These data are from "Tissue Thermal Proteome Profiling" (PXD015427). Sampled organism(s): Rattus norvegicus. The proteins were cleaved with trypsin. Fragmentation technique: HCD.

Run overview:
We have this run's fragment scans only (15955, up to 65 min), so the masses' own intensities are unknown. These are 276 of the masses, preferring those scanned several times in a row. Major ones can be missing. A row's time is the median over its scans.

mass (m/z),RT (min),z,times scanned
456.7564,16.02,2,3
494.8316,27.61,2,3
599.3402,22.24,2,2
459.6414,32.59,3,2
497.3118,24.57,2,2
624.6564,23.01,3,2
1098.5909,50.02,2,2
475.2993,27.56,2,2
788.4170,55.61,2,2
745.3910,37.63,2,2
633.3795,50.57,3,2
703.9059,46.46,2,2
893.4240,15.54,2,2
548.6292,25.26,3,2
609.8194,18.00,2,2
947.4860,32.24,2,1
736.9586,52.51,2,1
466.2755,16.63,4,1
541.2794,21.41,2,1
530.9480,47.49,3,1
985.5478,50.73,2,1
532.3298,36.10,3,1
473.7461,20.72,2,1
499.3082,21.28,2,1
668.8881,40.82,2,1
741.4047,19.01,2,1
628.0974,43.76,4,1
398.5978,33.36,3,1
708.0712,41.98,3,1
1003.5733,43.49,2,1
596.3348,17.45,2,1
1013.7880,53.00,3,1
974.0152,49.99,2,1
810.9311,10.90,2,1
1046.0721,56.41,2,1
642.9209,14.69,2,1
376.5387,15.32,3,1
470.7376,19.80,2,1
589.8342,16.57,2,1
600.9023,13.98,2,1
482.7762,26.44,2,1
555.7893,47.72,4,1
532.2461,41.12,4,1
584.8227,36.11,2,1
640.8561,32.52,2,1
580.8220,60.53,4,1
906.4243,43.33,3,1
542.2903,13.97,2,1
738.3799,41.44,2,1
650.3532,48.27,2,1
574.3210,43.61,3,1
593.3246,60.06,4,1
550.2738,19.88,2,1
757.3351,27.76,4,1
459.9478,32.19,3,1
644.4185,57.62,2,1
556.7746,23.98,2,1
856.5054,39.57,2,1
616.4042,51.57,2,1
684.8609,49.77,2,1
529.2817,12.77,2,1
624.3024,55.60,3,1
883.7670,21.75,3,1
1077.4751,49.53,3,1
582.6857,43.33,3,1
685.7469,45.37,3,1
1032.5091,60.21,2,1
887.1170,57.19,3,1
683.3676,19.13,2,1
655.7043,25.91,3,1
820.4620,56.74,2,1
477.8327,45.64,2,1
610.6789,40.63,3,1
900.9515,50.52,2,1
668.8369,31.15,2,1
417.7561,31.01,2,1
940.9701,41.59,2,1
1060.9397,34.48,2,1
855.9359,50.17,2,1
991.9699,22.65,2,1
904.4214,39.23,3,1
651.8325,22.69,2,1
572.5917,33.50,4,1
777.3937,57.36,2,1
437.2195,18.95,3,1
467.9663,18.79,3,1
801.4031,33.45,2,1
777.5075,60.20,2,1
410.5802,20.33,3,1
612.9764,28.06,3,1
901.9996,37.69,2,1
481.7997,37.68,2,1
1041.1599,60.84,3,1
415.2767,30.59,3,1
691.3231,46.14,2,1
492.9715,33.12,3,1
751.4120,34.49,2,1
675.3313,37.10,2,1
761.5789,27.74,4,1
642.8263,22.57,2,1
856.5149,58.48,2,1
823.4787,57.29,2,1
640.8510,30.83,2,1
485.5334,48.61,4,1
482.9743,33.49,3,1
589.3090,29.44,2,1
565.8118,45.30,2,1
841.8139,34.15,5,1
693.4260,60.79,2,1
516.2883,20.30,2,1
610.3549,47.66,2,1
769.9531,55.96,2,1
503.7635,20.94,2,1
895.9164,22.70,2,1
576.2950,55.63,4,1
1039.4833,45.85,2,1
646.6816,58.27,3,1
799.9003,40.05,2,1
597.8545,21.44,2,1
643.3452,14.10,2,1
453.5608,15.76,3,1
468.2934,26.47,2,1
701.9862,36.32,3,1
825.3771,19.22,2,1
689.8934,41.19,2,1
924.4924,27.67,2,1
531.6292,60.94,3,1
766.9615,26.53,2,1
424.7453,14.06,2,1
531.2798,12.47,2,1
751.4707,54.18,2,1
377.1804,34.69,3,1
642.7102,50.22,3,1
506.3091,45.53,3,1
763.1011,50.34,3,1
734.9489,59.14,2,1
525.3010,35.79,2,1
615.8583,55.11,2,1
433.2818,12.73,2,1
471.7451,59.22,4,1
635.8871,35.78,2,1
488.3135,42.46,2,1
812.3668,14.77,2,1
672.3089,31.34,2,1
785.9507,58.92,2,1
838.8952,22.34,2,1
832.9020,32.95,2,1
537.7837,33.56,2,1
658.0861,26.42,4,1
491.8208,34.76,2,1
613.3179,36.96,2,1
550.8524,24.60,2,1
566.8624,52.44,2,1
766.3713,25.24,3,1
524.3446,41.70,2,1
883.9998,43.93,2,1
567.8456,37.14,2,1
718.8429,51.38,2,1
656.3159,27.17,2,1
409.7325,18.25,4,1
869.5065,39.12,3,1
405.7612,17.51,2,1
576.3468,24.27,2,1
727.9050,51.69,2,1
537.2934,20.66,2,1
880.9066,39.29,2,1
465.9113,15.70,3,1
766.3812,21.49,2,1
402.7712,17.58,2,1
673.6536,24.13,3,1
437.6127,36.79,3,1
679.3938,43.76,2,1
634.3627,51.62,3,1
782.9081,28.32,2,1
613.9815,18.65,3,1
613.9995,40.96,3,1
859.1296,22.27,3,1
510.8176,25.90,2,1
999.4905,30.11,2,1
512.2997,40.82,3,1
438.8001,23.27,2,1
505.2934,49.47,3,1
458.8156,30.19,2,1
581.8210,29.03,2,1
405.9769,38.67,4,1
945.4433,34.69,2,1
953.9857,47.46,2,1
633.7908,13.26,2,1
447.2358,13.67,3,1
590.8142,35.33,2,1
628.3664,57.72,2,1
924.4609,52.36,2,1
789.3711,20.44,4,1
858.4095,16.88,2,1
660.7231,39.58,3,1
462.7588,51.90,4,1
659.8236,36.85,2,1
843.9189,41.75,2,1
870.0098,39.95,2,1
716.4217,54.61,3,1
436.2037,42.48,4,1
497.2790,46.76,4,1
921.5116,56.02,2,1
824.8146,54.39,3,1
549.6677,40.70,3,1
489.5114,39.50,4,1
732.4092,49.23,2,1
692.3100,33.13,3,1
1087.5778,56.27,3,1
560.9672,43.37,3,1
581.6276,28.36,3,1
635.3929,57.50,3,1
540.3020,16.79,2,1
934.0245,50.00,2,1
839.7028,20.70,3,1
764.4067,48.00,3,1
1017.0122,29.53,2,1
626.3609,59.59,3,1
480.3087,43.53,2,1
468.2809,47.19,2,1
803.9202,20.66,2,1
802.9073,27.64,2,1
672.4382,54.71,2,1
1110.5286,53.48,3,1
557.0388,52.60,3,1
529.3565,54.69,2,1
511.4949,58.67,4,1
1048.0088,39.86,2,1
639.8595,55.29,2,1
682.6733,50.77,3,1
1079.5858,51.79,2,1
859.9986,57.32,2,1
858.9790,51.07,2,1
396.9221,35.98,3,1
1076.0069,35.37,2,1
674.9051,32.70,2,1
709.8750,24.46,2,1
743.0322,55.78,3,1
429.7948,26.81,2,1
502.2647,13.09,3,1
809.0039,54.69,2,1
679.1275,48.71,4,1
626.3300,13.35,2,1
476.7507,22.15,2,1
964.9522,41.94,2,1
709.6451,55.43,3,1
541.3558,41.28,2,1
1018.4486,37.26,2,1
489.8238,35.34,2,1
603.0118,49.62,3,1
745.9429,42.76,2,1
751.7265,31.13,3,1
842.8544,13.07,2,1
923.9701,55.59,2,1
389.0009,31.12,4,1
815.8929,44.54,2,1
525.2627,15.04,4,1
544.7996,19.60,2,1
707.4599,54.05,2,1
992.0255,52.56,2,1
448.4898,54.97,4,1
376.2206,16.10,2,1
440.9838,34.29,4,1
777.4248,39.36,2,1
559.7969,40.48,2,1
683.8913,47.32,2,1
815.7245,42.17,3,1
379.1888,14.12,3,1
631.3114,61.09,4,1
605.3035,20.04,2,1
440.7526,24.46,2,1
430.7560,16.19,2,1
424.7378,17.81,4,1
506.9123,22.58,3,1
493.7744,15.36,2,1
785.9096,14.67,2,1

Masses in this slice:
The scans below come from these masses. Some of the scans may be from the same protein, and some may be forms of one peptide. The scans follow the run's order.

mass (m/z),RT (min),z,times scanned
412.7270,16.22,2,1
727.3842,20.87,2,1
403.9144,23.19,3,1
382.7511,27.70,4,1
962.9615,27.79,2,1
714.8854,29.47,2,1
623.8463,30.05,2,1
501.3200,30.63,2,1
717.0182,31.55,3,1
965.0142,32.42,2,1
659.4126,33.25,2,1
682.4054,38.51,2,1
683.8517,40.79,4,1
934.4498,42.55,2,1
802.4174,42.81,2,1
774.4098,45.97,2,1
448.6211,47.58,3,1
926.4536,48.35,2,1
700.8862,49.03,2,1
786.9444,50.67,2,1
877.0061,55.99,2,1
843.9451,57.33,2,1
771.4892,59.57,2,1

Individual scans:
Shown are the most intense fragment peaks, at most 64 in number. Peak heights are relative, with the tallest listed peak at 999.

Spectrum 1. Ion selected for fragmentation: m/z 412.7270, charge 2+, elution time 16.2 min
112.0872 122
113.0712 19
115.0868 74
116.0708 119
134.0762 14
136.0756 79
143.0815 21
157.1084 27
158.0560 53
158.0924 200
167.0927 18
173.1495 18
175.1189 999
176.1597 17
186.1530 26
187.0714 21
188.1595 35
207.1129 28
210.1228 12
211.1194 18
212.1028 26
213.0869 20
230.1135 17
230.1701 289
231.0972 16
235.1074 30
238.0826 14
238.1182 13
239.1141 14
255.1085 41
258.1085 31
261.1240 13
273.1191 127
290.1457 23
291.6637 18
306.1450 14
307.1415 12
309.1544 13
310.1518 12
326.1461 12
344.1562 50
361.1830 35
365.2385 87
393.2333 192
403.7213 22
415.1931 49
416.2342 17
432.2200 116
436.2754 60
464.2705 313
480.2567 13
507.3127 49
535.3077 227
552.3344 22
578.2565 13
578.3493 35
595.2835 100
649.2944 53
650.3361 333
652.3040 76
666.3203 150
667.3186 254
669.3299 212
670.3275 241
Candidate sequences: no reliable match

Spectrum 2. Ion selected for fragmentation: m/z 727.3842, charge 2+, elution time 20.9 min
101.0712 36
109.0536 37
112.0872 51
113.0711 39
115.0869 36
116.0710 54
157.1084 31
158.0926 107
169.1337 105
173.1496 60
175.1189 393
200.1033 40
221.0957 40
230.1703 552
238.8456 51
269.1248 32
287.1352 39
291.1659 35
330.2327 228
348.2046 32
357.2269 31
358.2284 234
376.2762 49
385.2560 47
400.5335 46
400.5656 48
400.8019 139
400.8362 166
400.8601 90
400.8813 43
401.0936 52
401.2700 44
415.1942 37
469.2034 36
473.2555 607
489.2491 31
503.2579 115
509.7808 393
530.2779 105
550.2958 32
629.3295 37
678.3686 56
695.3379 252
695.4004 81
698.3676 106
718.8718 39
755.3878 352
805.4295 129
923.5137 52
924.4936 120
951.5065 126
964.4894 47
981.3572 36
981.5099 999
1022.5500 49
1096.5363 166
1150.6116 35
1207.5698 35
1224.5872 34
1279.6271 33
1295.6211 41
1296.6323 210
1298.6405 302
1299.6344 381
Candidate sequences:
1. (tmt)-QDGPAGPVAQER: 99%
From: P2Y purinoceptor 6 (P2ry6, Q63371)
Fragment matches: imm. Q = 101.0712 | imm. R-NH3 = 112.0872 | y1-H2O = 157.1084 | y1-NH3 = 158.0926 | y1 = 175.1189 | internal AQ = 200.1033 | cleaved tag = 230.1703 | y2-NH3 = 287.1352 | a1 = 330.2327 | b1 = 358.2284 | y3-NH3 = 415.1942 | b2 = 473.2555 | y4 = 503.2579 | b3 = 530.2779 | b5 = 698.3676 | parent-NH3++ = 718.8718 | b6 = 755.3878 | a8 = 923.5137 | y9 = 924.4936 | b8 = 951.5065 | y10-NH3 = 964.4894 | y10 = 981.5099 | b9 = 1022.5500 | y11 = 1096.5363 | b10 = 1150.6116

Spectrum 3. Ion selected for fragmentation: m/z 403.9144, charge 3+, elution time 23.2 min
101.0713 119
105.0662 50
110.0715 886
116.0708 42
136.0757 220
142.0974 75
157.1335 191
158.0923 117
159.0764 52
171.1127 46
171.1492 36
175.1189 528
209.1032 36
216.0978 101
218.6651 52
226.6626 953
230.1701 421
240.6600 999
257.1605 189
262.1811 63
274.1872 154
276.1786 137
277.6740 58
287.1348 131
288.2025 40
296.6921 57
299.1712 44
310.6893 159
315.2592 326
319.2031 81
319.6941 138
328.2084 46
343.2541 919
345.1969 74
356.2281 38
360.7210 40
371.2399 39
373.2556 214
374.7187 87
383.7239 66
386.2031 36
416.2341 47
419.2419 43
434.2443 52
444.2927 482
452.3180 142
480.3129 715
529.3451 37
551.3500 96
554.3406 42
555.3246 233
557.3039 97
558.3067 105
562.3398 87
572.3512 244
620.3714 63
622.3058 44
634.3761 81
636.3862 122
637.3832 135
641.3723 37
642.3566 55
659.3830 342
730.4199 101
Candidate sequences:
1. (tmt)-IHASQAVVR: 99%
From: Cell adhesion molecule 4 (Cadm4, Q1WIM1)
Fragment matches: imm. Q = 101.0713 | imm. H = 110.0715 | y1-NH3 = 158.0923 | internal AS = 159.0764 | internal AV = 171.1127 | y1 = 175.1189 | internal HA = 209.1032 | internal SQ = 216.0978 | cleaved tag = 230.1701 | b2++ = 240.6600 | y2-NH3 = 257.1605 | y2 = 274.1872 | b3++ = 276.1786 | internal ASQ = 287.1348 | internal QAV = 299.1712 | b4-H2O++ = 310.6893 | a1 = 315.2592 | b4++ = 319.6941 | b1 = 343.2541 | y3-NH3 = 356.2281 | y3 = 373.2556 | b5-H2O++ = 374.7187 | b5++ = 383.7239 | internal SQAV = 386.2031 | b6++ = 419.2419 | y8++ = 434.2443 | y4 = 444.2927 | a2 = 452.3180 | b2 = 480.3129 | b3 = 551.3500 | y5-NH3 = 555.3246 | y5 = 572.3512 | b4-H2O = 620.3714 | y6-H2O = 641.3723 | y6-NH3 = 642.3566 | y6 = 659.3830 | y7 = 730.4199

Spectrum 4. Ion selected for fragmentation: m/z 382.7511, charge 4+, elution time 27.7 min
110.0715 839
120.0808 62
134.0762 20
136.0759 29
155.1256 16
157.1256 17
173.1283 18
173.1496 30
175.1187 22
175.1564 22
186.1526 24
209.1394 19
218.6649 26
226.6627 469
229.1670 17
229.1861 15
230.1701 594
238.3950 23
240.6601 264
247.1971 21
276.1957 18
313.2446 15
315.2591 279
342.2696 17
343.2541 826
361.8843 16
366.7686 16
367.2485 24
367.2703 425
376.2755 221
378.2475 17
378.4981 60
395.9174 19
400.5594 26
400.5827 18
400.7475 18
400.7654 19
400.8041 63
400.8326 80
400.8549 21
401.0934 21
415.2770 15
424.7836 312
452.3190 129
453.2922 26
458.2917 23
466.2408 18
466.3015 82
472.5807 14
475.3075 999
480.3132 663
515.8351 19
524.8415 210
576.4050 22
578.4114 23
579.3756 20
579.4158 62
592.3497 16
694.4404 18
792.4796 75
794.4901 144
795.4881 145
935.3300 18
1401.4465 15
Candidate sequences:
1. (tmt)-IHVTDK(tmt)K(tmt): 99%
From: Striatin-interacting protein 1 (Strip1, G3V8E2)
Fragment matches: imm. H = 110.0715 | cleaved tag = 230.1701 | b2++ = 240.6601 | a1 = 315.2591 | b1 = 343.2541 | y2++ = 367.2703 | y1 = 376.2755 | parent-H2O++++ = 378.2475 | parent-NH3++++ = 378.4981 | y6+++ = 395.9174 | y3++ = 424.7836 | a2 = 452.3190 | y4-H2O++ = 466.3015 | y4++ = 475.3075 | b2 = 480.3132 | y5-H2O++ = 515.8351 | y5++ = 524.8415 | b3 = 579.3756

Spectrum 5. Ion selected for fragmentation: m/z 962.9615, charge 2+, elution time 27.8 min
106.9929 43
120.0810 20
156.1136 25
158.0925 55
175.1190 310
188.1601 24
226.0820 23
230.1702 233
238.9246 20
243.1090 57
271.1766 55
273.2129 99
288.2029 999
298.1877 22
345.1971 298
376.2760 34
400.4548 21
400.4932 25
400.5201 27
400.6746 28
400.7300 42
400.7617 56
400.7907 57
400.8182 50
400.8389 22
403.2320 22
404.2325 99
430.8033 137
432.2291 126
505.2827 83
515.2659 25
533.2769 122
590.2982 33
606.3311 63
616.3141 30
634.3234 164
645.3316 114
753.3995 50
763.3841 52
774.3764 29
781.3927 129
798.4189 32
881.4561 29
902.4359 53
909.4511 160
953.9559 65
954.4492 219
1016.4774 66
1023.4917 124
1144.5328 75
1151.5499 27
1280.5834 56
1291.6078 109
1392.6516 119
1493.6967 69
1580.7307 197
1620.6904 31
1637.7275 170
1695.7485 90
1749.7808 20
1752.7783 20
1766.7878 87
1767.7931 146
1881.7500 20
Candidate sequences:
1. (tmt)-DSTTFQNQENQDLR: 99%
From: Nucleolar and spindle associated protein 1 (Nusap1, D4AAK2)
Fragment matches: imm. F = 120.0810 | y1-NH3 = 158.0925 | y1 = 175.1190 | cleaved tag = 230.1702 | internal QN = 243.1090 | y2-NH3 = 271.1766 | y2 = 288.2029 | b1 = 345.1971 | y3 = 403.2320 | a2 = 404.2325 | b2 = 432.2291 | a3 = 505.2827 | b3-H2O = 515.2659 | b3 = 533.2769 | a4 = 606.3311 | b4-H2O = 616.3141 | b4 = 634.3234 | y5 = 645.3316 | a5 = 753.3995 | b5-H2O = 763.3841 | y6 = 774.3764 | b5 = 781.3927 | a6 = 881.4561 | y7 = 902.4359 | b6 = 909.4511 | parent-H2O++ = 953.9559 | parent-NH3++ = 954.4492 | y8 = 1016.4774 | b7 = 1023.4917 | y9 = 1144.5328 | b8 = 1151.5499 | y10 = 1291.6078 | y11 = 1392.6516 | y12 = 1493.6967 | y13 = 1580.7307 | b12-NH3 = 1620.6904 | b12 = 1637.7275

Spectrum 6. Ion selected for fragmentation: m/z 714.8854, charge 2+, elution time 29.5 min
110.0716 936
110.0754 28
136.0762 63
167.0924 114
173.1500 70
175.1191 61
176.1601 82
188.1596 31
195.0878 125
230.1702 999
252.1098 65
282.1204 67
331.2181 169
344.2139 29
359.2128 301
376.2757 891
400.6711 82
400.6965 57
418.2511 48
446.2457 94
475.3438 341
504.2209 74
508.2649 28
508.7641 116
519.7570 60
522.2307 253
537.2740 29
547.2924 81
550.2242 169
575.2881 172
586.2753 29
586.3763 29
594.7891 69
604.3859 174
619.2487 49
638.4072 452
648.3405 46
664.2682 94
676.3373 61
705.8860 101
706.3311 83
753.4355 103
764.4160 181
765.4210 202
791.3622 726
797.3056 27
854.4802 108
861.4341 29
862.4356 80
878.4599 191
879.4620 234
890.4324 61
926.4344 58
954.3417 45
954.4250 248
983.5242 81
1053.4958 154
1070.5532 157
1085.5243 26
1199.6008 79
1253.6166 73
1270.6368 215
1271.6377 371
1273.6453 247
Candidate sequences:
1. (tmt)-ESETDYVK(tmt): 99%
From: Serum amyloid P-component (Apcs, P23680)
Fragment matches: imm. Y = 136.0762 | cleaved tag = 230.1702 | a1 = 331.2181 | b1 = 359.2128 | y1 = 376.2757 | a2 = 418.2511 | b2 = 446.2457 | y2 = 475.3438 | a3 = 547.2924 | b3 = 575.2881 | y3 = 638.4072 | a4 = 648.3405 | b4 = 676.3373 | parent-H2O++ = 705.8860 | y4 = 753.4355 | b5 = 791.3622 | y5 = 854.4802 | a6 = 926.4344 | b6 = 954.4250 | y6 = 983.5242 | b7 = 1053.4958 | y7 = 1070.5532

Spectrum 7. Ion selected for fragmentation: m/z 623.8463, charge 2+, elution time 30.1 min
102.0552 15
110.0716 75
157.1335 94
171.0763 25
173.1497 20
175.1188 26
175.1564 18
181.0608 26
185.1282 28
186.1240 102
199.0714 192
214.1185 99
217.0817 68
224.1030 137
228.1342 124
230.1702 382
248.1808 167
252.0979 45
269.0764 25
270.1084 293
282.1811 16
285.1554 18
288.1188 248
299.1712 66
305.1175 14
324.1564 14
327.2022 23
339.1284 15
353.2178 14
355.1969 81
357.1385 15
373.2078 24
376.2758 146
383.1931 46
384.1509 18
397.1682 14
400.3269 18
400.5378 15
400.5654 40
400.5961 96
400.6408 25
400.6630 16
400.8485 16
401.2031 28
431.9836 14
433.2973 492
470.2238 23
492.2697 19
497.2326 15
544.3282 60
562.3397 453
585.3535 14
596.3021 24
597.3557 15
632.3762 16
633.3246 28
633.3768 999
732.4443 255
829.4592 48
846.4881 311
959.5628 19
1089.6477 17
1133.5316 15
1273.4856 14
Candidate sequences:
1. ESAINVAEGK(tmt): 99%
From: Stomatin-like protein 2, mitochondrial (Stoml2, Q4FZT0)
Fragment matches: a1 = 102.0552 | internal AI-CO = 157.1335 | internal AI = 185.1282 | internal NV-CO = 186.1240 | b2-H2O = 199.0714 | internal NV = 214.1185 | b2 = 217.0817 | internal IN = 228.1342 | cleaved tag = 230.1702 | b3-H2O = 270.1084 | internal NVA = 285.1554 | b3 = 288.1188 | internal AIN = 299.1712 | internal INV = 327.2022 | a4 = 373.2078 | y1 = 376.2758 | b4-H2O = 383.1931 | b4 = 401.2031 | y2 = 433.2973 | b5-H2O = 497.2326 | y3-H2O = 544.3282 | y3 = 562.3397 | b6-H2O = 596.3021 | y4 = 633.3768 | y5 = 732.4443 | y6-NH3 = 829.4592 | y6 = 846.4881

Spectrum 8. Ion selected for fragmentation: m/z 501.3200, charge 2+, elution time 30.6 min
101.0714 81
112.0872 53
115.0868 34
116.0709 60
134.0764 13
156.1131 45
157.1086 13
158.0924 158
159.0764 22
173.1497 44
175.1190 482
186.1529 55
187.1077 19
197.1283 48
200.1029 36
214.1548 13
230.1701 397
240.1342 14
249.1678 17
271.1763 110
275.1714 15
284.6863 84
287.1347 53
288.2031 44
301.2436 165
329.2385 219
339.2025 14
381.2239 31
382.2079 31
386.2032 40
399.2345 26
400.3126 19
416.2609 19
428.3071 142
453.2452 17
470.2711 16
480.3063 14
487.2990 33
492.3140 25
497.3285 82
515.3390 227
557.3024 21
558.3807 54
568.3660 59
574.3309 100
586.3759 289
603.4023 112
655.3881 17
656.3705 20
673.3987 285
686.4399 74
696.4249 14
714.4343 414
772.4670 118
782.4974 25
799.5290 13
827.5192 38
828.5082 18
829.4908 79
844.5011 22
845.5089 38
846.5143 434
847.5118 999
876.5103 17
Candidate sequences:
1. (tmt)-VVSAQIR: 99%
From: C-1-tetrahydrofolate synthase, cytoplasmic (Mthfd1, P27653)
Fragment matches: imm. Q = 101.0714 | imm. R-NH3 = 112.0872 | y1-H2O = 157.1086 | y1-NH3 = 158.0924 | internal SA = 159.0764 | y1 = 175.1190 | internal VS = 187.1077 | internal AQ = 200.1029 | cleaved tag = 230.1701 | y2-NH3 = 271.1763 | internal SAQ = 287.1347 | y2 = 288.2031 | a1 = 301.2436 | b1 = 329.2385 | internal VSAQ = 386.2032 | y3-NH3 = 399.2345 | a2 = 400.3126 | y3 = 416.2609 | b2 = 428.3071 | y4-NH3 = 470.2711 | y4 = 487.2990 | parent-H2O++ = 492.3140 | b3-H2O = 497.3285 | b3 = 515.3390 | y5-NH3 = 557.3024 | a4 = 558.3807 | b4-H2O = 568.3660 | y5 = 574.3309 | b4 = 586.3759 | y6-H2O = 655.3881 | y6-NH3 = 656.3705 | y6 = 673.3987 | a5 = 686.4399 | b5-H2O = 696.4249 | b5 = 714.4343 | a6 = 799.5290 | b6 = 827.5192

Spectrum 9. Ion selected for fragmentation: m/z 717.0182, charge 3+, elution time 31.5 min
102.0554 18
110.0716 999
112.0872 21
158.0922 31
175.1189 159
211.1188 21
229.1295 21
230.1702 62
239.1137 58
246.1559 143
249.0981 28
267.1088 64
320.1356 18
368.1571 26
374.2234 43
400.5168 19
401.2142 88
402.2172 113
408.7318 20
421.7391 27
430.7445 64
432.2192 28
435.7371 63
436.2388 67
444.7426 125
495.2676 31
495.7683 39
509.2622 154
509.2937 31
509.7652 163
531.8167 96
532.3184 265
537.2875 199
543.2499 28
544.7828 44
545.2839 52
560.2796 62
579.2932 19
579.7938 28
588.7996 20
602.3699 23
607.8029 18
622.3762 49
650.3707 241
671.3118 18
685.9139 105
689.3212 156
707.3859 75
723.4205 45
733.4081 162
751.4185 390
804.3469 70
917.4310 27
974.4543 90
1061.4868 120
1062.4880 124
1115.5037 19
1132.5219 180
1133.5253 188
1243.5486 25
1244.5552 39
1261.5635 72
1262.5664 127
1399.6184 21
Candidate sequences:
1. (tmt)-GSYLTHEASGLDEQGEAR: 99%
From: Cell adhesion molecule 4 (Cadm4, Q1WIM1)
Fragment matches: imm. E = 102.0554 | imm. H = 110.0716 | imm. R-NH3 = 112.0872 | y1-NH3 = 158.0922 | y1 = 175.1189 | internal TH-CO = 211.1188 | y2-NH3 = 229.1295 | cleaved tag = 230.1702 | internal TH = 239.1137 | y2 = 246.1559 | internal HE-H2O = 249.0981 | internal HE = 267.1088 | internal THE = 368.1571 | b2 = 374.2234 | y4 = 432.2192 | b6-H2O++ = 435.7371 | b6-H2O++ isotope = 436.2388 | b6++ = 444.7426 | b7++ = 509.2622 | a3 = 509.2937 | b7++ isotope = 509.7652 | b3 = 537.2875 | y5-NH3 = 543.2499 | b8++ = 544.7828 | b8++ isotope = 545.2839 | y5 = 560.2796 | b9-H2O++ = 579.2932 | b10-H2O++ = 607.8029 | a4 = 622.3762 | b4 = 650.3707 | y6-H2O = 671.3118 | y6 = 689.3212 | a5 = 723.4205 | b5-H2O = 733.4081 | b5 = 751.4185 | y7 = 804.3469 | y8 = 917.4310 | y9 = 974.4543 | y10 = 1061.4868 | y10 isotope = 1062.4880 | y11-NH3 = 1115.5037 | y11 = 1132.5219 | y11 isotope = 1133.5253 | y12-H2O = 1243.5486 | y12 = 1261.5635

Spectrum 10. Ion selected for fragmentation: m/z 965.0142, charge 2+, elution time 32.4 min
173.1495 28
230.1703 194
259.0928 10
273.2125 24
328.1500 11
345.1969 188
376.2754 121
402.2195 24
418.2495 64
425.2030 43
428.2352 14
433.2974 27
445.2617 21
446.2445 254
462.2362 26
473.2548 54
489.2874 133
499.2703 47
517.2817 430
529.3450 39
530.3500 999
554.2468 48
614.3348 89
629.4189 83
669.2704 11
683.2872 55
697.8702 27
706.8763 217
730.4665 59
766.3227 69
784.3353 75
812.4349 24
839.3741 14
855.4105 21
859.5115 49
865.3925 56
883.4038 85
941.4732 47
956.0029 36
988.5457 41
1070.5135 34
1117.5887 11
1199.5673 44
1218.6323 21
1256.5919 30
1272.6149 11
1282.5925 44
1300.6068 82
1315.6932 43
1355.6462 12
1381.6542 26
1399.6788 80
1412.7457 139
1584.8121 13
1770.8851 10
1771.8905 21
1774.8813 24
Candidate sequences:
1. (tmt)-N(deam)TAPPTEEETVPGK(tmt): 99%
From: Microtubule-associated protein 4 (Map4, Q5M7W5)
Fragment matches: cleaved tag = 230.1703 | internal EE = 259.0928 | internal PTE = 328.1500 | b1 = 345.1969 | y1 = 376.2754 | a2 = 418.2495 | internal PPTE = 425.2030 | b2-H2O = 428.2352 | y2 = 433.2974 | b2 = 446.2445 | a3 = 489.2874 | b3-H2O = 499.2703 | b3 = 517.2817 | y3 = 530.3500 | internal PPTEE = 554.2468 | b4 = 614.3348 | y4 = 629.4189 | internal PPTEEE = 683.2872 | y11-H2O++ = 697.8702 | y11++ = 706.8763 | y5 = 730.4665 | b6 = 812.4349 | y6 = 859.5115 | b7 = 941.4732 | parent-H2O++ = 956.0029 | y7 = 988.5457 | b8 = 1070.5135 | y8 = 1117.5887 | b9 = 1199.5673 | y9 = 1218.6323 | a10 = 1272.6149 | b10-H2O = 1282.5925 | b10 = 1300.6068 | y10 = 1315.6932 | b11 = 1399.6788 | y11 = 1412.7457

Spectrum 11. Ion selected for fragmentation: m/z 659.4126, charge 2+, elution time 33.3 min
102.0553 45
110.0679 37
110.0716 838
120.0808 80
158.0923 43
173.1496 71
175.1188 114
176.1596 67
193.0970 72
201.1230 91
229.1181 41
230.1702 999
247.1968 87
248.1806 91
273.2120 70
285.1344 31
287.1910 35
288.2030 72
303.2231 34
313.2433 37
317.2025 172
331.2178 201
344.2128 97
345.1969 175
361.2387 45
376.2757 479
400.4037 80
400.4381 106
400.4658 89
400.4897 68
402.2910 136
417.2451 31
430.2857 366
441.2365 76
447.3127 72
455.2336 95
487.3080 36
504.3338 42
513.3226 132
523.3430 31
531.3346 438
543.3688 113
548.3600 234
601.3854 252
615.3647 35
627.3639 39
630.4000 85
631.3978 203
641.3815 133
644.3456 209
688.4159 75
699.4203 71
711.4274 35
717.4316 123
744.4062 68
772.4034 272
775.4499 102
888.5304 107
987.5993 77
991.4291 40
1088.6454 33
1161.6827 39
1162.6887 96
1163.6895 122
Candidate sequences:
1. (tmt)-TVLSSPQK(tmt): 99%
From: S-adenosylmethionine decarboxylase proenzyme (Amd1, P17708)
Fragment matches: cleaved tag = 230.1702 | a1 = 303.2231 | b1 = 331.2178 | y1 = 376.2757 | a2 = 402.2910 | b2 = 430.2857 | y2-NH3 = 487.3080 | y2 = 504.3338 | b3 = 543.3688 | y3 = 601.3854 | b4 = 630.4000 | y4 = 688.4159 | b5-H2O = 699.4203 | b5 = 717.4316 | y5 = 775.4499 | y6 = 888.5304 | y7 = 987.5993

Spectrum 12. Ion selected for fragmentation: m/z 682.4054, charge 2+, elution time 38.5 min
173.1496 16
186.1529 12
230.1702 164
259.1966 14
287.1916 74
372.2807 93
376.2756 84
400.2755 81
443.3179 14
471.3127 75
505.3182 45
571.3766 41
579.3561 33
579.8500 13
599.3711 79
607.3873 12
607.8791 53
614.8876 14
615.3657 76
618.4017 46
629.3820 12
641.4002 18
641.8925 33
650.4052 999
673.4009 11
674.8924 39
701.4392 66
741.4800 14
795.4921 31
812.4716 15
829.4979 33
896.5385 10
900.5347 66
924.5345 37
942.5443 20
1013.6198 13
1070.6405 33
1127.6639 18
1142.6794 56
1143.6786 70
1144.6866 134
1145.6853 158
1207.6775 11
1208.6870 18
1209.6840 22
Candidate sequences:
1. (tmt)-GIAQM(ox)LEK(tmt): 99%
From: Casein kinase II subunit beta (Csnk2b, P67874)
Fragment matches: cleaved tag = 230.1702 | a1 = 259.1966 | b1 = 287.1916 | a2 = 372.2807 | y1 = 376.2756 | b2 = 400.2755 | a3 = 443.3179 | b3 = 471.3127 | y2 = 505.3182 | a4 = 571.3766 | b4 = 599.3711 | y3 = 618.4017 | parent-CH4SO++ = 650.4052 | parent-H2O++ = 673.4009 | y4-CH4SO = 701.4392 | b6-CH4SO = 795.4921 | y5-CH4SO = 829.4979 | y6-CH4SO = 900.5347 | b7-CH4SO = 924.5345 | y7-CH4SO = 1013.6198

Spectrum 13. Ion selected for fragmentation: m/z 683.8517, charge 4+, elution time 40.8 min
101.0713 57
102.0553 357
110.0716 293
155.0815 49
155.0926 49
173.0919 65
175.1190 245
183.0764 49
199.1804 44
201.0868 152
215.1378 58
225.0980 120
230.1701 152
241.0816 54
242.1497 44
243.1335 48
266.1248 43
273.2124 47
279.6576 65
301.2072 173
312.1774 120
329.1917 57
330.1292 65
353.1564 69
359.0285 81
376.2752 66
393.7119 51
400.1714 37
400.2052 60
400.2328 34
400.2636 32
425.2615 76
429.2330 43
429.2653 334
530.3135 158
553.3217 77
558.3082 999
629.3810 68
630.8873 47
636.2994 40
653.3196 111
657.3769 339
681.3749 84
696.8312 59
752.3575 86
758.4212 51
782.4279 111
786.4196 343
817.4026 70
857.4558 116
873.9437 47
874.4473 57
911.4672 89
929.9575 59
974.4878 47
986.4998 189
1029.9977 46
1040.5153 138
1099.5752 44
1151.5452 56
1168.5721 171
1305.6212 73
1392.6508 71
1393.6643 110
Candidate sequences:
1. (tmt)-AQEVEAELLQSHQEETQQLHR: 99%
From: Golgin subfamily A member 4 (Golga4, Q5U4E6)
Fragment matches: imm. Q = 101.0713 | imm. E = 102.0553 | imm. H = 110.0716 | internal EA-CO = 173.0919 | y1 = 175.1190 | internal EA-H2O = 183.0764 | internal EA = 201.0868 | internal EL-CO = 215.1378 | internal SH = 225.0980 | cleaved tag = 230.1701 | internal LQ = 242.1497 | internal EL = 243.1335 | internal HQ = 266.1248 | a1 = 273.2124 | b1 = 301.2072 | y2 = 312.1774 | internal EAE = 330.1292 | internal QSH = 353.1564 | y3 = 425.2615 | b2 = 429.2653 | a3 = 530.3135 | y4 = 553.3217 | b3 = 558.3082 | a4 = 629.3810 | y10++ = 653.3196 | b4 = 657.3769 | y5 = 681.3749 | y11++ = 696.8312 | y12-NH3++ = 752.3575 | a5 = 758.4212 | y6 = 782.4279 | b5 = 786.4196 | y13++ = 817.4026 | b6 = 857.4558 | y14++ = 873.9437 | y14++ isotope = 874.4473 | y7 = 911.4672 | y15-NH3++ = 929.9575 | b7 = 986.4998 | y17-NH3++ = 1029.9977 | y8 = 1040.5153 | b8 = 1099.5752 | y9-NH3 = 1151.5452 | y9 = 1168.5721 | y10 = 1305.6212 | y11 = 1392.6508 | y11 isotope = 1393.6643

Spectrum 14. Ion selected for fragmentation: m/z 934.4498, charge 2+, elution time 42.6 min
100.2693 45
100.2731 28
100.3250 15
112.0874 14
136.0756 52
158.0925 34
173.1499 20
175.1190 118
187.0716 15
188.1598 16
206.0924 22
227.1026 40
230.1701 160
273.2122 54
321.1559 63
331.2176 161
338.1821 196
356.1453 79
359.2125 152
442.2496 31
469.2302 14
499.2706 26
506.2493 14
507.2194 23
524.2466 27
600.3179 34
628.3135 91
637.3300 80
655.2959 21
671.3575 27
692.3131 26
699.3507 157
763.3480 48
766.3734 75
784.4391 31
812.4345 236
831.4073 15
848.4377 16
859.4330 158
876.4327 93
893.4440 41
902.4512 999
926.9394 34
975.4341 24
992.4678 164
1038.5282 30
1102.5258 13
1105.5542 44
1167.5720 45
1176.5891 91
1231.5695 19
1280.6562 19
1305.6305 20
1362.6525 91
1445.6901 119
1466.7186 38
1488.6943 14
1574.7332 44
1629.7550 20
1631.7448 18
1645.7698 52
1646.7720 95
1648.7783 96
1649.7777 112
Candidate sequences:
1. (tmt)-EM(ox)GEALPEELGEYR: 99%
From: Fc gamma receptor 2B (Fcgr2b, A3RLA8)
Fragment matches: imm. R-NH3 = 112.0874 | imm. Y = 136.0756 | y1-NH3 = 158.0925 | y1 = 175.1190 | cleaved tag = 230.1701 | y2-NH3 = 321.1559 | a1 = 331.2176 | y2 = 338.1821 | internal PEE = 356.1453 | b1 = 359.2125 | b2-CH4SO = 442.2496 | internal LPEE = 469.2302 | b3-CH4SO = 499.2706 | b2 = 506.2493 | y4-NH3 = 507.2194 | y4 = 524.2466 | b4-CH4SO = 628.3135 | y5 = 637.3300 | internal PEELGE = 655.2959 | b4 = 692.3131 | b5-CH4SO = 699.3507 | b5 = 763.3480 | y6 = 766.3734 | b6-CH4SO = 812.4345 | a6 = 848.4377 | b6 = 876.4327 | parent-CH4SO++ = 902.4512 | y8-NH3 = 975.4341 | y8 = 992.4678 | b8-CH4SO = 1038.5282 | b8 = 1102.5258 | y9 = 1105.5542 | b9-CH4SO = 1167.5720 | y10 = 1176.5891 | b9 = 1231.5695 | b10-CH4SO = 1280.6562 | y11 = 1305.6305 | y12 = 1362.6525 | y13-CH4SO = 1445.6901 | b12-CH4SO = 1466.7186

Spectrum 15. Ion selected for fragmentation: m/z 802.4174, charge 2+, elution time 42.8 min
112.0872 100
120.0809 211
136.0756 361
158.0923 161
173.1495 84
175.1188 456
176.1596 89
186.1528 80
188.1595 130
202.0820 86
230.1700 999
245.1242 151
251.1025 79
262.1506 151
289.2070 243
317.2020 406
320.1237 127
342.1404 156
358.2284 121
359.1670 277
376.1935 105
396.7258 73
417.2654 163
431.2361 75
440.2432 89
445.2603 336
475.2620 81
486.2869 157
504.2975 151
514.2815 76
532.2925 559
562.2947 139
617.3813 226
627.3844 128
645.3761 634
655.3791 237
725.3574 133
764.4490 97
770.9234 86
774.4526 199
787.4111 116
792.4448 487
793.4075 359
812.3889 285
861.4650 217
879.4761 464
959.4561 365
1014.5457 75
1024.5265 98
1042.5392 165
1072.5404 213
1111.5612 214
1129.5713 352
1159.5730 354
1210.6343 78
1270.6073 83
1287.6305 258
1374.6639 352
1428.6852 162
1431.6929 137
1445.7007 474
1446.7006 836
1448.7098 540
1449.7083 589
Candidate sequences:
1. (tmt)-SQSLFSYSVNSR: 99%
From: Serum amyloid P-component (Apcs, P23680)
Fragment matches: imm. R-NH3 = 112.0872 | imm. F = 120.0809 | imm. Y = 136.0756 | y1-NH3 = 158.0923 | y1 = 175.1188 | internal NS = 202.0820 | cleaved tag = 230.1700 | y2-NH3 = 245.1242 | internal SY = 251.1025 | y2 = 262.1506 | a1 = 289.2070 | b1 = 317.2020 | y3-NH3 = 359.1670 | y3 = 376.1935 | a2 = 417.2654 | b2 = 445.2603 | y4 = 475.2620 | a3 = 504.2975 | b3-H2O = 514.2815 | b3 = 532.2925 | y5 = 562.2947 | a4 = 617.3813 | b4 = 645.3761 | y6 = 725.3574 | a5 = 764.4490 | b5 = 792.4448 | parent-H2O++ = 793.4075 | y7 = 812.3889 | b6-H2O = 861.4650 | b6 = 879.4761 | y8 = 959.4561 | a7 = 1014.5457 | b7-H2O = 1024.5265 | b7 = 1042.5392 | y9 = 1072.5404 | b8-H2O = 1111.5612 | b8 = 1129.5713 | y10 = 1159.5730 | b9-H2O = 1210.6343 | y11-NH3 = 1270.6073 | y11 = 1287.6305

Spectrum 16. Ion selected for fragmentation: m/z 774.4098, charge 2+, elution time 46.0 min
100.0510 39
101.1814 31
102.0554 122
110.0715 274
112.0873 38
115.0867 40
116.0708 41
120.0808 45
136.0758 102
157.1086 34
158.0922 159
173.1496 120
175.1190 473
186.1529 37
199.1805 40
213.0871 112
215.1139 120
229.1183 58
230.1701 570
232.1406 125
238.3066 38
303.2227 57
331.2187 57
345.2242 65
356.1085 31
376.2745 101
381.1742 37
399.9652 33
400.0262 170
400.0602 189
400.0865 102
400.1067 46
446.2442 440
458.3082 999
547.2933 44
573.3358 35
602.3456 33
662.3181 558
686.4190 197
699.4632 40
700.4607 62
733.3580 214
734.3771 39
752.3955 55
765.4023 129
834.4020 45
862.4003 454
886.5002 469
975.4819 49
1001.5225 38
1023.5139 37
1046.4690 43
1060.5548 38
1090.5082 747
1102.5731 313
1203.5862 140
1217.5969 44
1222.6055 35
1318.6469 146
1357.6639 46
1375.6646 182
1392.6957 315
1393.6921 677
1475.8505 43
Candidate sequences:
1. (tmt)-TDTDAELDLIGR: 99%
From: a variant or close relative of C-1-tetrahydrofolate synthase, cytoplasmic (Mthfd1, P27653)
Fragment matches: imm. E = 102.0554 | imm. R-NH3 = 112.0873 | y1-H2O = 157.1086 | y1-NH3 = 158.0922 | y1 = 175.1190 | y2-NH3 = 215.1139 | internal LD = 229.1183 | cleaved tag = 230.1701 | y2 = 232.1406 | a1 = 303.2227 | b1 = 331.2187 | y3 = 345.2242 | b2 = 446.2442 | y4 = 458.3082 | b3 = 547.2933 | y5 = 573.3358 | b4 = 662.3181 | y6 = 686.4190 | b5 = 733.3580 | parent-H2O++ = 765.4023 | a6 = 834.4020 | b6 = 862.4003 | y8 = 886.5002 | b7 = 975.4819 | y9 = 1001.5225 | b8 = 1090.5082 | y10 = 1102.5731 | b9 = 1203.5862 | y11 = 1217.5969

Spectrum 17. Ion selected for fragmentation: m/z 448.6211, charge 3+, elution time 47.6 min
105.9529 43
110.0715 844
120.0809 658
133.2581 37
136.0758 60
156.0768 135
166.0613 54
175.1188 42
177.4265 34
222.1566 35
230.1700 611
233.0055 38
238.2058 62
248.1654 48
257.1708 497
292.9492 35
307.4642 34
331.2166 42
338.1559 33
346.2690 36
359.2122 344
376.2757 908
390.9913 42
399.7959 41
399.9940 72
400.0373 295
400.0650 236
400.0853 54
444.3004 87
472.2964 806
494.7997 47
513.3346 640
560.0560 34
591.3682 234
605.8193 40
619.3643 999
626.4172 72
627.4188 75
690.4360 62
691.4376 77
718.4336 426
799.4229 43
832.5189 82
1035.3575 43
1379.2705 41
Candidate sequences:
1. (tmt)-ELFVIHK(tmt): 90%
From: protein-tyrosine-phosphatase (Ptprb, A0A0G2K2W0)
Fragment matches: imm. H = 110.0715 | imm. F = 120.0809 | cleaved tag = 230.1700 | y2++ = 257.1708 | a1 = 331.2166 | b1 = 359.2122 | y1 = 376.2757 | a2 = 444.3004 | b2 = 472.2964 | y2 = 513.3346 | a3 = 591.3682 | b3 = 619.3643 | y3 = 626.4172 | a4 = 690.4360 | b4 = 718.4336

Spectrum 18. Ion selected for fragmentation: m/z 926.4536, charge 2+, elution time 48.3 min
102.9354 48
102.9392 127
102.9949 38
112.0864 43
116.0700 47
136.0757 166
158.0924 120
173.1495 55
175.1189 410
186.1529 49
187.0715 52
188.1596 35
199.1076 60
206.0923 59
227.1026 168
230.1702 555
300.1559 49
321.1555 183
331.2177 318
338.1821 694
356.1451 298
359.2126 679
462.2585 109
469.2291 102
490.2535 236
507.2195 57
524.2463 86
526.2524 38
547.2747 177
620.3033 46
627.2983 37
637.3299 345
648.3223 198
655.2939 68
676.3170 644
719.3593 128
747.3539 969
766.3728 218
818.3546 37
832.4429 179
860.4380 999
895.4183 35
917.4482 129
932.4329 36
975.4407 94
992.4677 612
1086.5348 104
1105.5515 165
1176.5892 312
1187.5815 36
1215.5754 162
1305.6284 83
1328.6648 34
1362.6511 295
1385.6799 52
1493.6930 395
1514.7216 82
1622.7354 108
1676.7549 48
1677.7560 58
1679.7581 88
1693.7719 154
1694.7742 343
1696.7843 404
Against scan 14, the neutral mass is about 15.99 Da lighter. The peaks in common include scan 14's y4, y5, y6, y8, y9, y10, y11 and y12. Moved by the same mass: scan 14's b2 to 490.2535, b4 to 676.3170, b5 to 747.3539, b6 to 860.4380, b8 to 1086.5348.
Candidate sequences:
1. (tmt)-EMGEALPEELGEYR: 99%
From: Fc gamma receptor 2B (Fcgr2b, A3RLA8)
Fragment matches: imm. R-NH3 = 112.0864 | imm. Y = 136.0757 | y1-NH3 = 158.0924 | y1 = 175.1189 | internal GE = 187.0715 | internal PE-CO = 199.1076 | internal PE = 227.1026 | cleaved tag = 230.1702 | internal ELG = 300.1559 | y2-NH3 = 321.1555 | a1 = 331.2177 | y2 = 338.1821 | internal PEE = 356.1451 | b1 = 359.2126 | a2 = 462.2585 | internal LPEE = 469.2291 | b2 = 490.2535 | y4-NH3 = 507.2195 | y4 = 524.2463 | internal PEELG = 526.2524 | b3 = 547.2747 | y5-NH3 = 620.3033 | y5 = 637.3299 | a4 = 648.3223 | internal PEELGE = 655.2939 | b4 = 676.3170 | a5 = 719.3593 | b5 = 747.3539 | y6 = 766.3728 | a6 = 832.4429 | b6 = 860.4380 | y7 = 895.4183 | parent-H2O++ = 917.4482 | y8-NH3 = 975.4407 | y8 = 992.4677 | b8 = 1086.5348 | y9 = 1105.5515 | y10 = 1176.5892 | a9 = 1187.5815 | b9 = 1215.5754 | y11 = 1305.6284 | b10 = 1328.6648 | y12 = 1362.6511 | b11 = 1385.6799 | y13 = 1493.6930 | b12 = 1514.7216

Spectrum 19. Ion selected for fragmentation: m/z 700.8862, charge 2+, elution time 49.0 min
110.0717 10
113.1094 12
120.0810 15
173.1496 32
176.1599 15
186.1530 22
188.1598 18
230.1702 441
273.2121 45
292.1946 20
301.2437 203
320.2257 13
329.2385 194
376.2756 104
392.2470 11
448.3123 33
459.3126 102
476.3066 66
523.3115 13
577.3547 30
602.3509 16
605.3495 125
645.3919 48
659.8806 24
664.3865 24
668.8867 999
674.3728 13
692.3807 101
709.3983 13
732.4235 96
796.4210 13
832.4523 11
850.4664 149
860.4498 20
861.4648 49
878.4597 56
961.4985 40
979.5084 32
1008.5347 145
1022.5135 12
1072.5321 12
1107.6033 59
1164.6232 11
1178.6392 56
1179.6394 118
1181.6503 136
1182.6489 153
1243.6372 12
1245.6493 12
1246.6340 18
Candidate sequences:
1. (tmt)-VFESWM(ox)K(tmt): 99%
From: H-2 class II histocompatibility antigen gamma chain (Cd74, P10247)
Fragment matches: imm. F = 120.0810 | cleaved tag = 230.1702 | a1 = 301.2437 | b1 = 329.2385 | y1 = 376.2756 | a2 = 448.3123 | y2-CH4SO = 459.3126 | b2 = 476.3066 | y2 = 523.3115 | a3 = 577.3547 | b3 = 605.3495 | y3-CH4SO = 645.3919 | a4 = 664.3865 | parent-CH4SO++ = 668.8867 | b4-H2O = 674.3728 | b4 = 692.3807 | y4-CH4SO = 732.4235 | y4 = 796.4210 | a5 = 850.4664 | b5-H2O = 860.4498 | y5-CH4SO = 861.4648 | b5 = 878.4597 | b6-CH4SO = 961.4985 | y6-CH4SO = 1008.5347 | y6 = 1072.5321

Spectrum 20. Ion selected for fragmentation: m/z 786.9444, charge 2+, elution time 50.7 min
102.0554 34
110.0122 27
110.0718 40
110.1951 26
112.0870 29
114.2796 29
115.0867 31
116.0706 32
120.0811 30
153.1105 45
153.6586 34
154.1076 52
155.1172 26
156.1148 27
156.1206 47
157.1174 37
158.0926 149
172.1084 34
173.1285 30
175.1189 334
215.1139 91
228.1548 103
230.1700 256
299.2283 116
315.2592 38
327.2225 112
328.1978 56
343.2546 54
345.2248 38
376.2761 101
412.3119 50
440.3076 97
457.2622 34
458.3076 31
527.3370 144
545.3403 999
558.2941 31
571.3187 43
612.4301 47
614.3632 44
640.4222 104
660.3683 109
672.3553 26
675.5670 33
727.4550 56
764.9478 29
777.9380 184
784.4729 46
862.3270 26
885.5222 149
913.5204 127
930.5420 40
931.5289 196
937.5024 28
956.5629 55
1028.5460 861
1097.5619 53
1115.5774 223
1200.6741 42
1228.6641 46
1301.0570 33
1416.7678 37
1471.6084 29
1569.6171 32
Candidate sequences: none found

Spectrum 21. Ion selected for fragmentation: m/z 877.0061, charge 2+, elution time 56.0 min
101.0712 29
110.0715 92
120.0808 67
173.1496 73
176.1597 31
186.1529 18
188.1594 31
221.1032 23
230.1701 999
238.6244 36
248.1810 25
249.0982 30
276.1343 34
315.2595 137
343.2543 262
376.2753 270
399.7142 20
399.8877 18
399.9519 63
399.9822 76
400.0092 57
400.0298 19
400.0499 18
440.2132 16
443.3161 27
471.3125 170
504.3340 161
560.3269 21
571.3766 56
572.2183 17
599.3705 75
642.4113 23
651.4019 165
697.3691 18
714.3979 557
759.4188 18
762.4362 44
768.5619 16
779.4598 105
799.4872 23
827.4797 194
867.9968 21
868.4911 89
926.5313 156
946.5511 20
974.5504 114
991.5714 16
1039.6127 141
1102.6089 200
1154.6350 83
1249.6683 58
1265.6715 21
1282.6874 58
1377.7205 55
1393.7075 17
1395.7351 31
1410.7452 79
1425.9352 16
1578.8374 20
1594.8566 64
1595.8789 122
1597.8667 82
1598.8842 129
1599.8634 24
Candidate sequences:
1. (tmt)-LQQDIFQFQK(tmt): 99%
From: Golgi membrane protein 1 (Golm1, A0ABK0M4C4)
Fragment matches: imm. Q = 101.0712 | imm. F = 120.0808 | cleaved tag = 230.1701 | internal FQ = 276.1343 | a1 = 315.2595 | b1 = 343.2543 | y1 = 376.2753 | a2 = 443.3161 | b2 = 471.3125 | y2 = 504.3340 | a3 = 571.3766 | b3 = 599.3705 | y3 = 651.4019 | b4-NH3 = 697.3691 | b4 = 714.3979 | y4-NH3 = 762.4362 | y4 = 779.4598 | a5 = 799.4872 | b5 = 827.4797 | parent-H2O++ = 867.9968 | parent-NH3++ = 868.4911 | y5 = 926.5313 | a6 = 946.5511 | b6 = 974.5504 | y6 = 1039.6127 | b7 = 1102.6089 | y7 = 1154.6350 | b8 = 1249.6683 | y8-NH3 = 1265.6715 | y8 = 1282.6874 | y9 = 1410.7452

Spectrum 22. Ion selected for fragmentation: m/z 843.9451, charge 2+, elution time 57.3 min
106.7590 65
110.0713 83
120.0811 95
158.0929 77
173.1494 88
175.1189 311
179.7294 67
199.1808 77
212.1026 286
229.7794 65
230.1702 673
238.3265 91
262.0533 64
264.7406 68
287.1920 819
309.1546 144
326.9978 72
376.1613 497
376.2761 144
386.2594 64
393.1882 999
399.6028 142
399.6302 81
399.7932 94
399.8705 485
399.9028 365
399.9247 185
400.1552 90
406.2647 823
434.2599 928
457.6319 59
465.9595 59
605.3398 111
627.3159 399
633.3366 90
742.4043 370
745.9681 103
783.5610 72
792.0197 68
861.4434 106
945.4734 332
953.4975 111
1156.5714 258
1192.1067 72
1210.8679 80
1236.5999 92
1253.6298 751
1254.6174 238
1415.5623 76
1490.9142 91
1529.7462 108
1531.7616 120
Candidate sequences:
1. (tmt)-GFPPNPNILDW(diox)R: 90%
From: Serum amyloid P-component (Apcs, P23680)
Fragment matches: imm. F = 120.0811 | y1-NH3 = 158.0929 | y1 = 175.1189 | internal PN = 212.1026 | cleaved tag = 230.1702 | b1 = 287.1920 | internal PPN = 309.1546 | y2-NH3 = 376.1613 | y2 = 393.1882 | a2 = 406.2647 | b2 = 434.2599 | y10++ = 627.3159 | internal PPNPNI = 633.3366 | b5 = 742.4043 | y7 = 945.4734 | b7 = 953.4975 | y9 = 1156.5714 | y10-NH3 = 1236.5999 | y10 = 1253.6298

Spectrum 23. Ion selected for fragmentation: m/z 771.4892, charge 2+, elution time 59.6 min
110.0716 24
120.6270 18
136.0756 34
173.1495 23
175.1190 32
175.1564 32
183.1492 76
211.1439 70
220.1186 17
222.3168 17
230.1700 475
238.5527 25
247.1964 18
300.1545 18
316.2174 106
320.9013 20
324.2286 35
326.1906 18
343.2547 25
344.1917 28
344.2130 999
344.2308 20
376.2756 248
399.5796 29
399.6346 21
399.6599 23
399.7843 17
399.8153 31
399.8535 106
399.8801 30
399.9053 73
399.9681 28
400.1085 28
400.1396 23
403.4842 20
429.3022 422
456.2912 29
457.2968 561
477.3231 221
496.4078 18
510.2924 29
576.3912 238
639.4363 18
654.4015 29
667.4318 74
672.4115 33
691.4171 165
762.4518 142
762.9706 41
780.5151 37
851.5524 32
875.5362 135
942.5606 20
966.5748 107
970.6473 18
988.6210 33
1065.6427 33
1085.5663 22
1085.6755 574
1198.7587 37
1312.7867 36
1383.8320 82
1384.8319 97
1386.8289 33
Candidate sequences:
1. (tmt)-NIPLLADVTK(tmt): 99%
From: Peroxiredoxin-2 (Prdx2, P35704)
Fragment matches: internal IP-CO = 183.1492 | internal IP = 211.1439 | cleaved tag = 230.1700 | internal LAD = 300.1545 | a1 = 316.2174 | internal IPL = 324.2286 | b1 = 344.2130 | y1 = 376.2756 | a2 = 429.3022 | b2 = 457.2968 | y2 = 477.3231 | internal PLLAD = 510.2924 | y3 = 576.3912 | a4 = 639.4363 | b4 = 667.4318 | y4 = 691.4171 | y5 = 762.4518 | parent-NH3++ = 762.9706 | b5 = 780.5151 | b6 = 851.5524 | y6 = 875.5362 | b7 = 966.5748 | y7 = 988.6210 | b8 = 1065.6427 | y8 = 1085.6755 | y9 = 1198.7587

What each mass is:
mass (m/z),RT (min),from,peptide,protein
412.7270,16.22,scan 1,no label,-
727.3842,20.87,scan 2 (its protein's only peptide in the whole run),(tmt)-QDGPAGPVAQER,P2ry6 (rests on one peptide)
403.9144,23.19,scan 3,(tmt)-IHASQAVVR,Cadm4
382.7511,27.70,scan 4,(tmt)-IHVTDK(tmt)K(tmt),Strip1
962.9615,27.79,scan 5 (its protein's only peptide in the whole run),(tmt)-DSTTFQNQENQDLR,Nusap1 (rests on one peptide)
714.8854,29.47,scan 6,(tmt)-ESETDYVK(tmt),Apcs
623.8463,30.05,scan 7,ESAINVAEGK(tmt),Stoml2
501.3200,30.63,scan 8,(tmt)-VVSAQIR,Mthfd1
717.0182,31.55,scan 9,(tmt)-GSYLTHEASGLDEQGEAR,Cadm4
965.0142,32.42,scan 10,(tmt)-N(deam)TAPPTEEETVPGK(tmt),Map4
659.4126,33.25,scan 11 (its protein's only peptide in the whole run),(tmt)-TVLSSPQK(tmt),Amd1 (rests on one peptide)
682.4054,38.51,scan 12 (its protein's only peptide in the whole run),(tmt)-GIAQM(ox)LEK(tmt),Csnk2b (rests on one peptide)
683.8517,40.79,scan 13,(tmt)-AQEVEAELLQSHQEETQQLHR,Golga4
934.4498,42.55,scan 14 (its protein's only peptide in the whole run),(tmt)-EM(ox)GEALPEELGEYR,Fcgr2b (rests on one peptide)
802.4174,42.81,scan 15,(tmt)-SQSLFSYSVNSR,Apcs
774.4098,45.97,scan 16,(tmt)-TDTDAELDLIGR,a variant or close relative of Mthfd1
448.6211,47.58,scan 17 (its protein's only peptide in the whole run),(tmt)-ELFVIHK(tmt),Ptprb (rests on one peptide)
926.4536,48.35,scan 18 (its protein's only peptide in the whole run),(tmt)-EMGEALPEELGEYR,Fcgr2b (rests on one peptide)
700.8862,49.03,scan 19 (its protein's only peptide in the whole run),(tmt)-VFESWM(ox)K(tmt),Cd74 (rests on one peptide)
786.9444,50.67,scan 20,no label,-
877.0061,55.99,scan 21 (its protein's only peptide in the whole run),(tmt)-LQQDIFQFQK(tmt),Golm1 (rests on one peptide)
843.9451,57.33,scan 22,(tmt)-GFPPNPNILDW(diox)R,Apcs
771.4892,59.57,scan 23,(tmt)-NIPLLADVTK(tmt),Prdx2

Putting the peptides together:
- Scans 3 and 9: 2 peptides of Cell adhesion molecule 4 (Cadm4, Q1WIM1). These scans cover residues 228-236 and 353-370 of its 388 residues.
- Scans 6, 15 and 22: 3 peptides of Serum amyloid P-component (Apcs, P23680). These scans cover residues 34-41, 66-77 and 195-206 of its 228 residues.
- Scans 8 and 16: 2 peptides of C-1-tetrahydrofolate synthase, cytoplasmic (Mthfd1, P27653) or of its close relatives.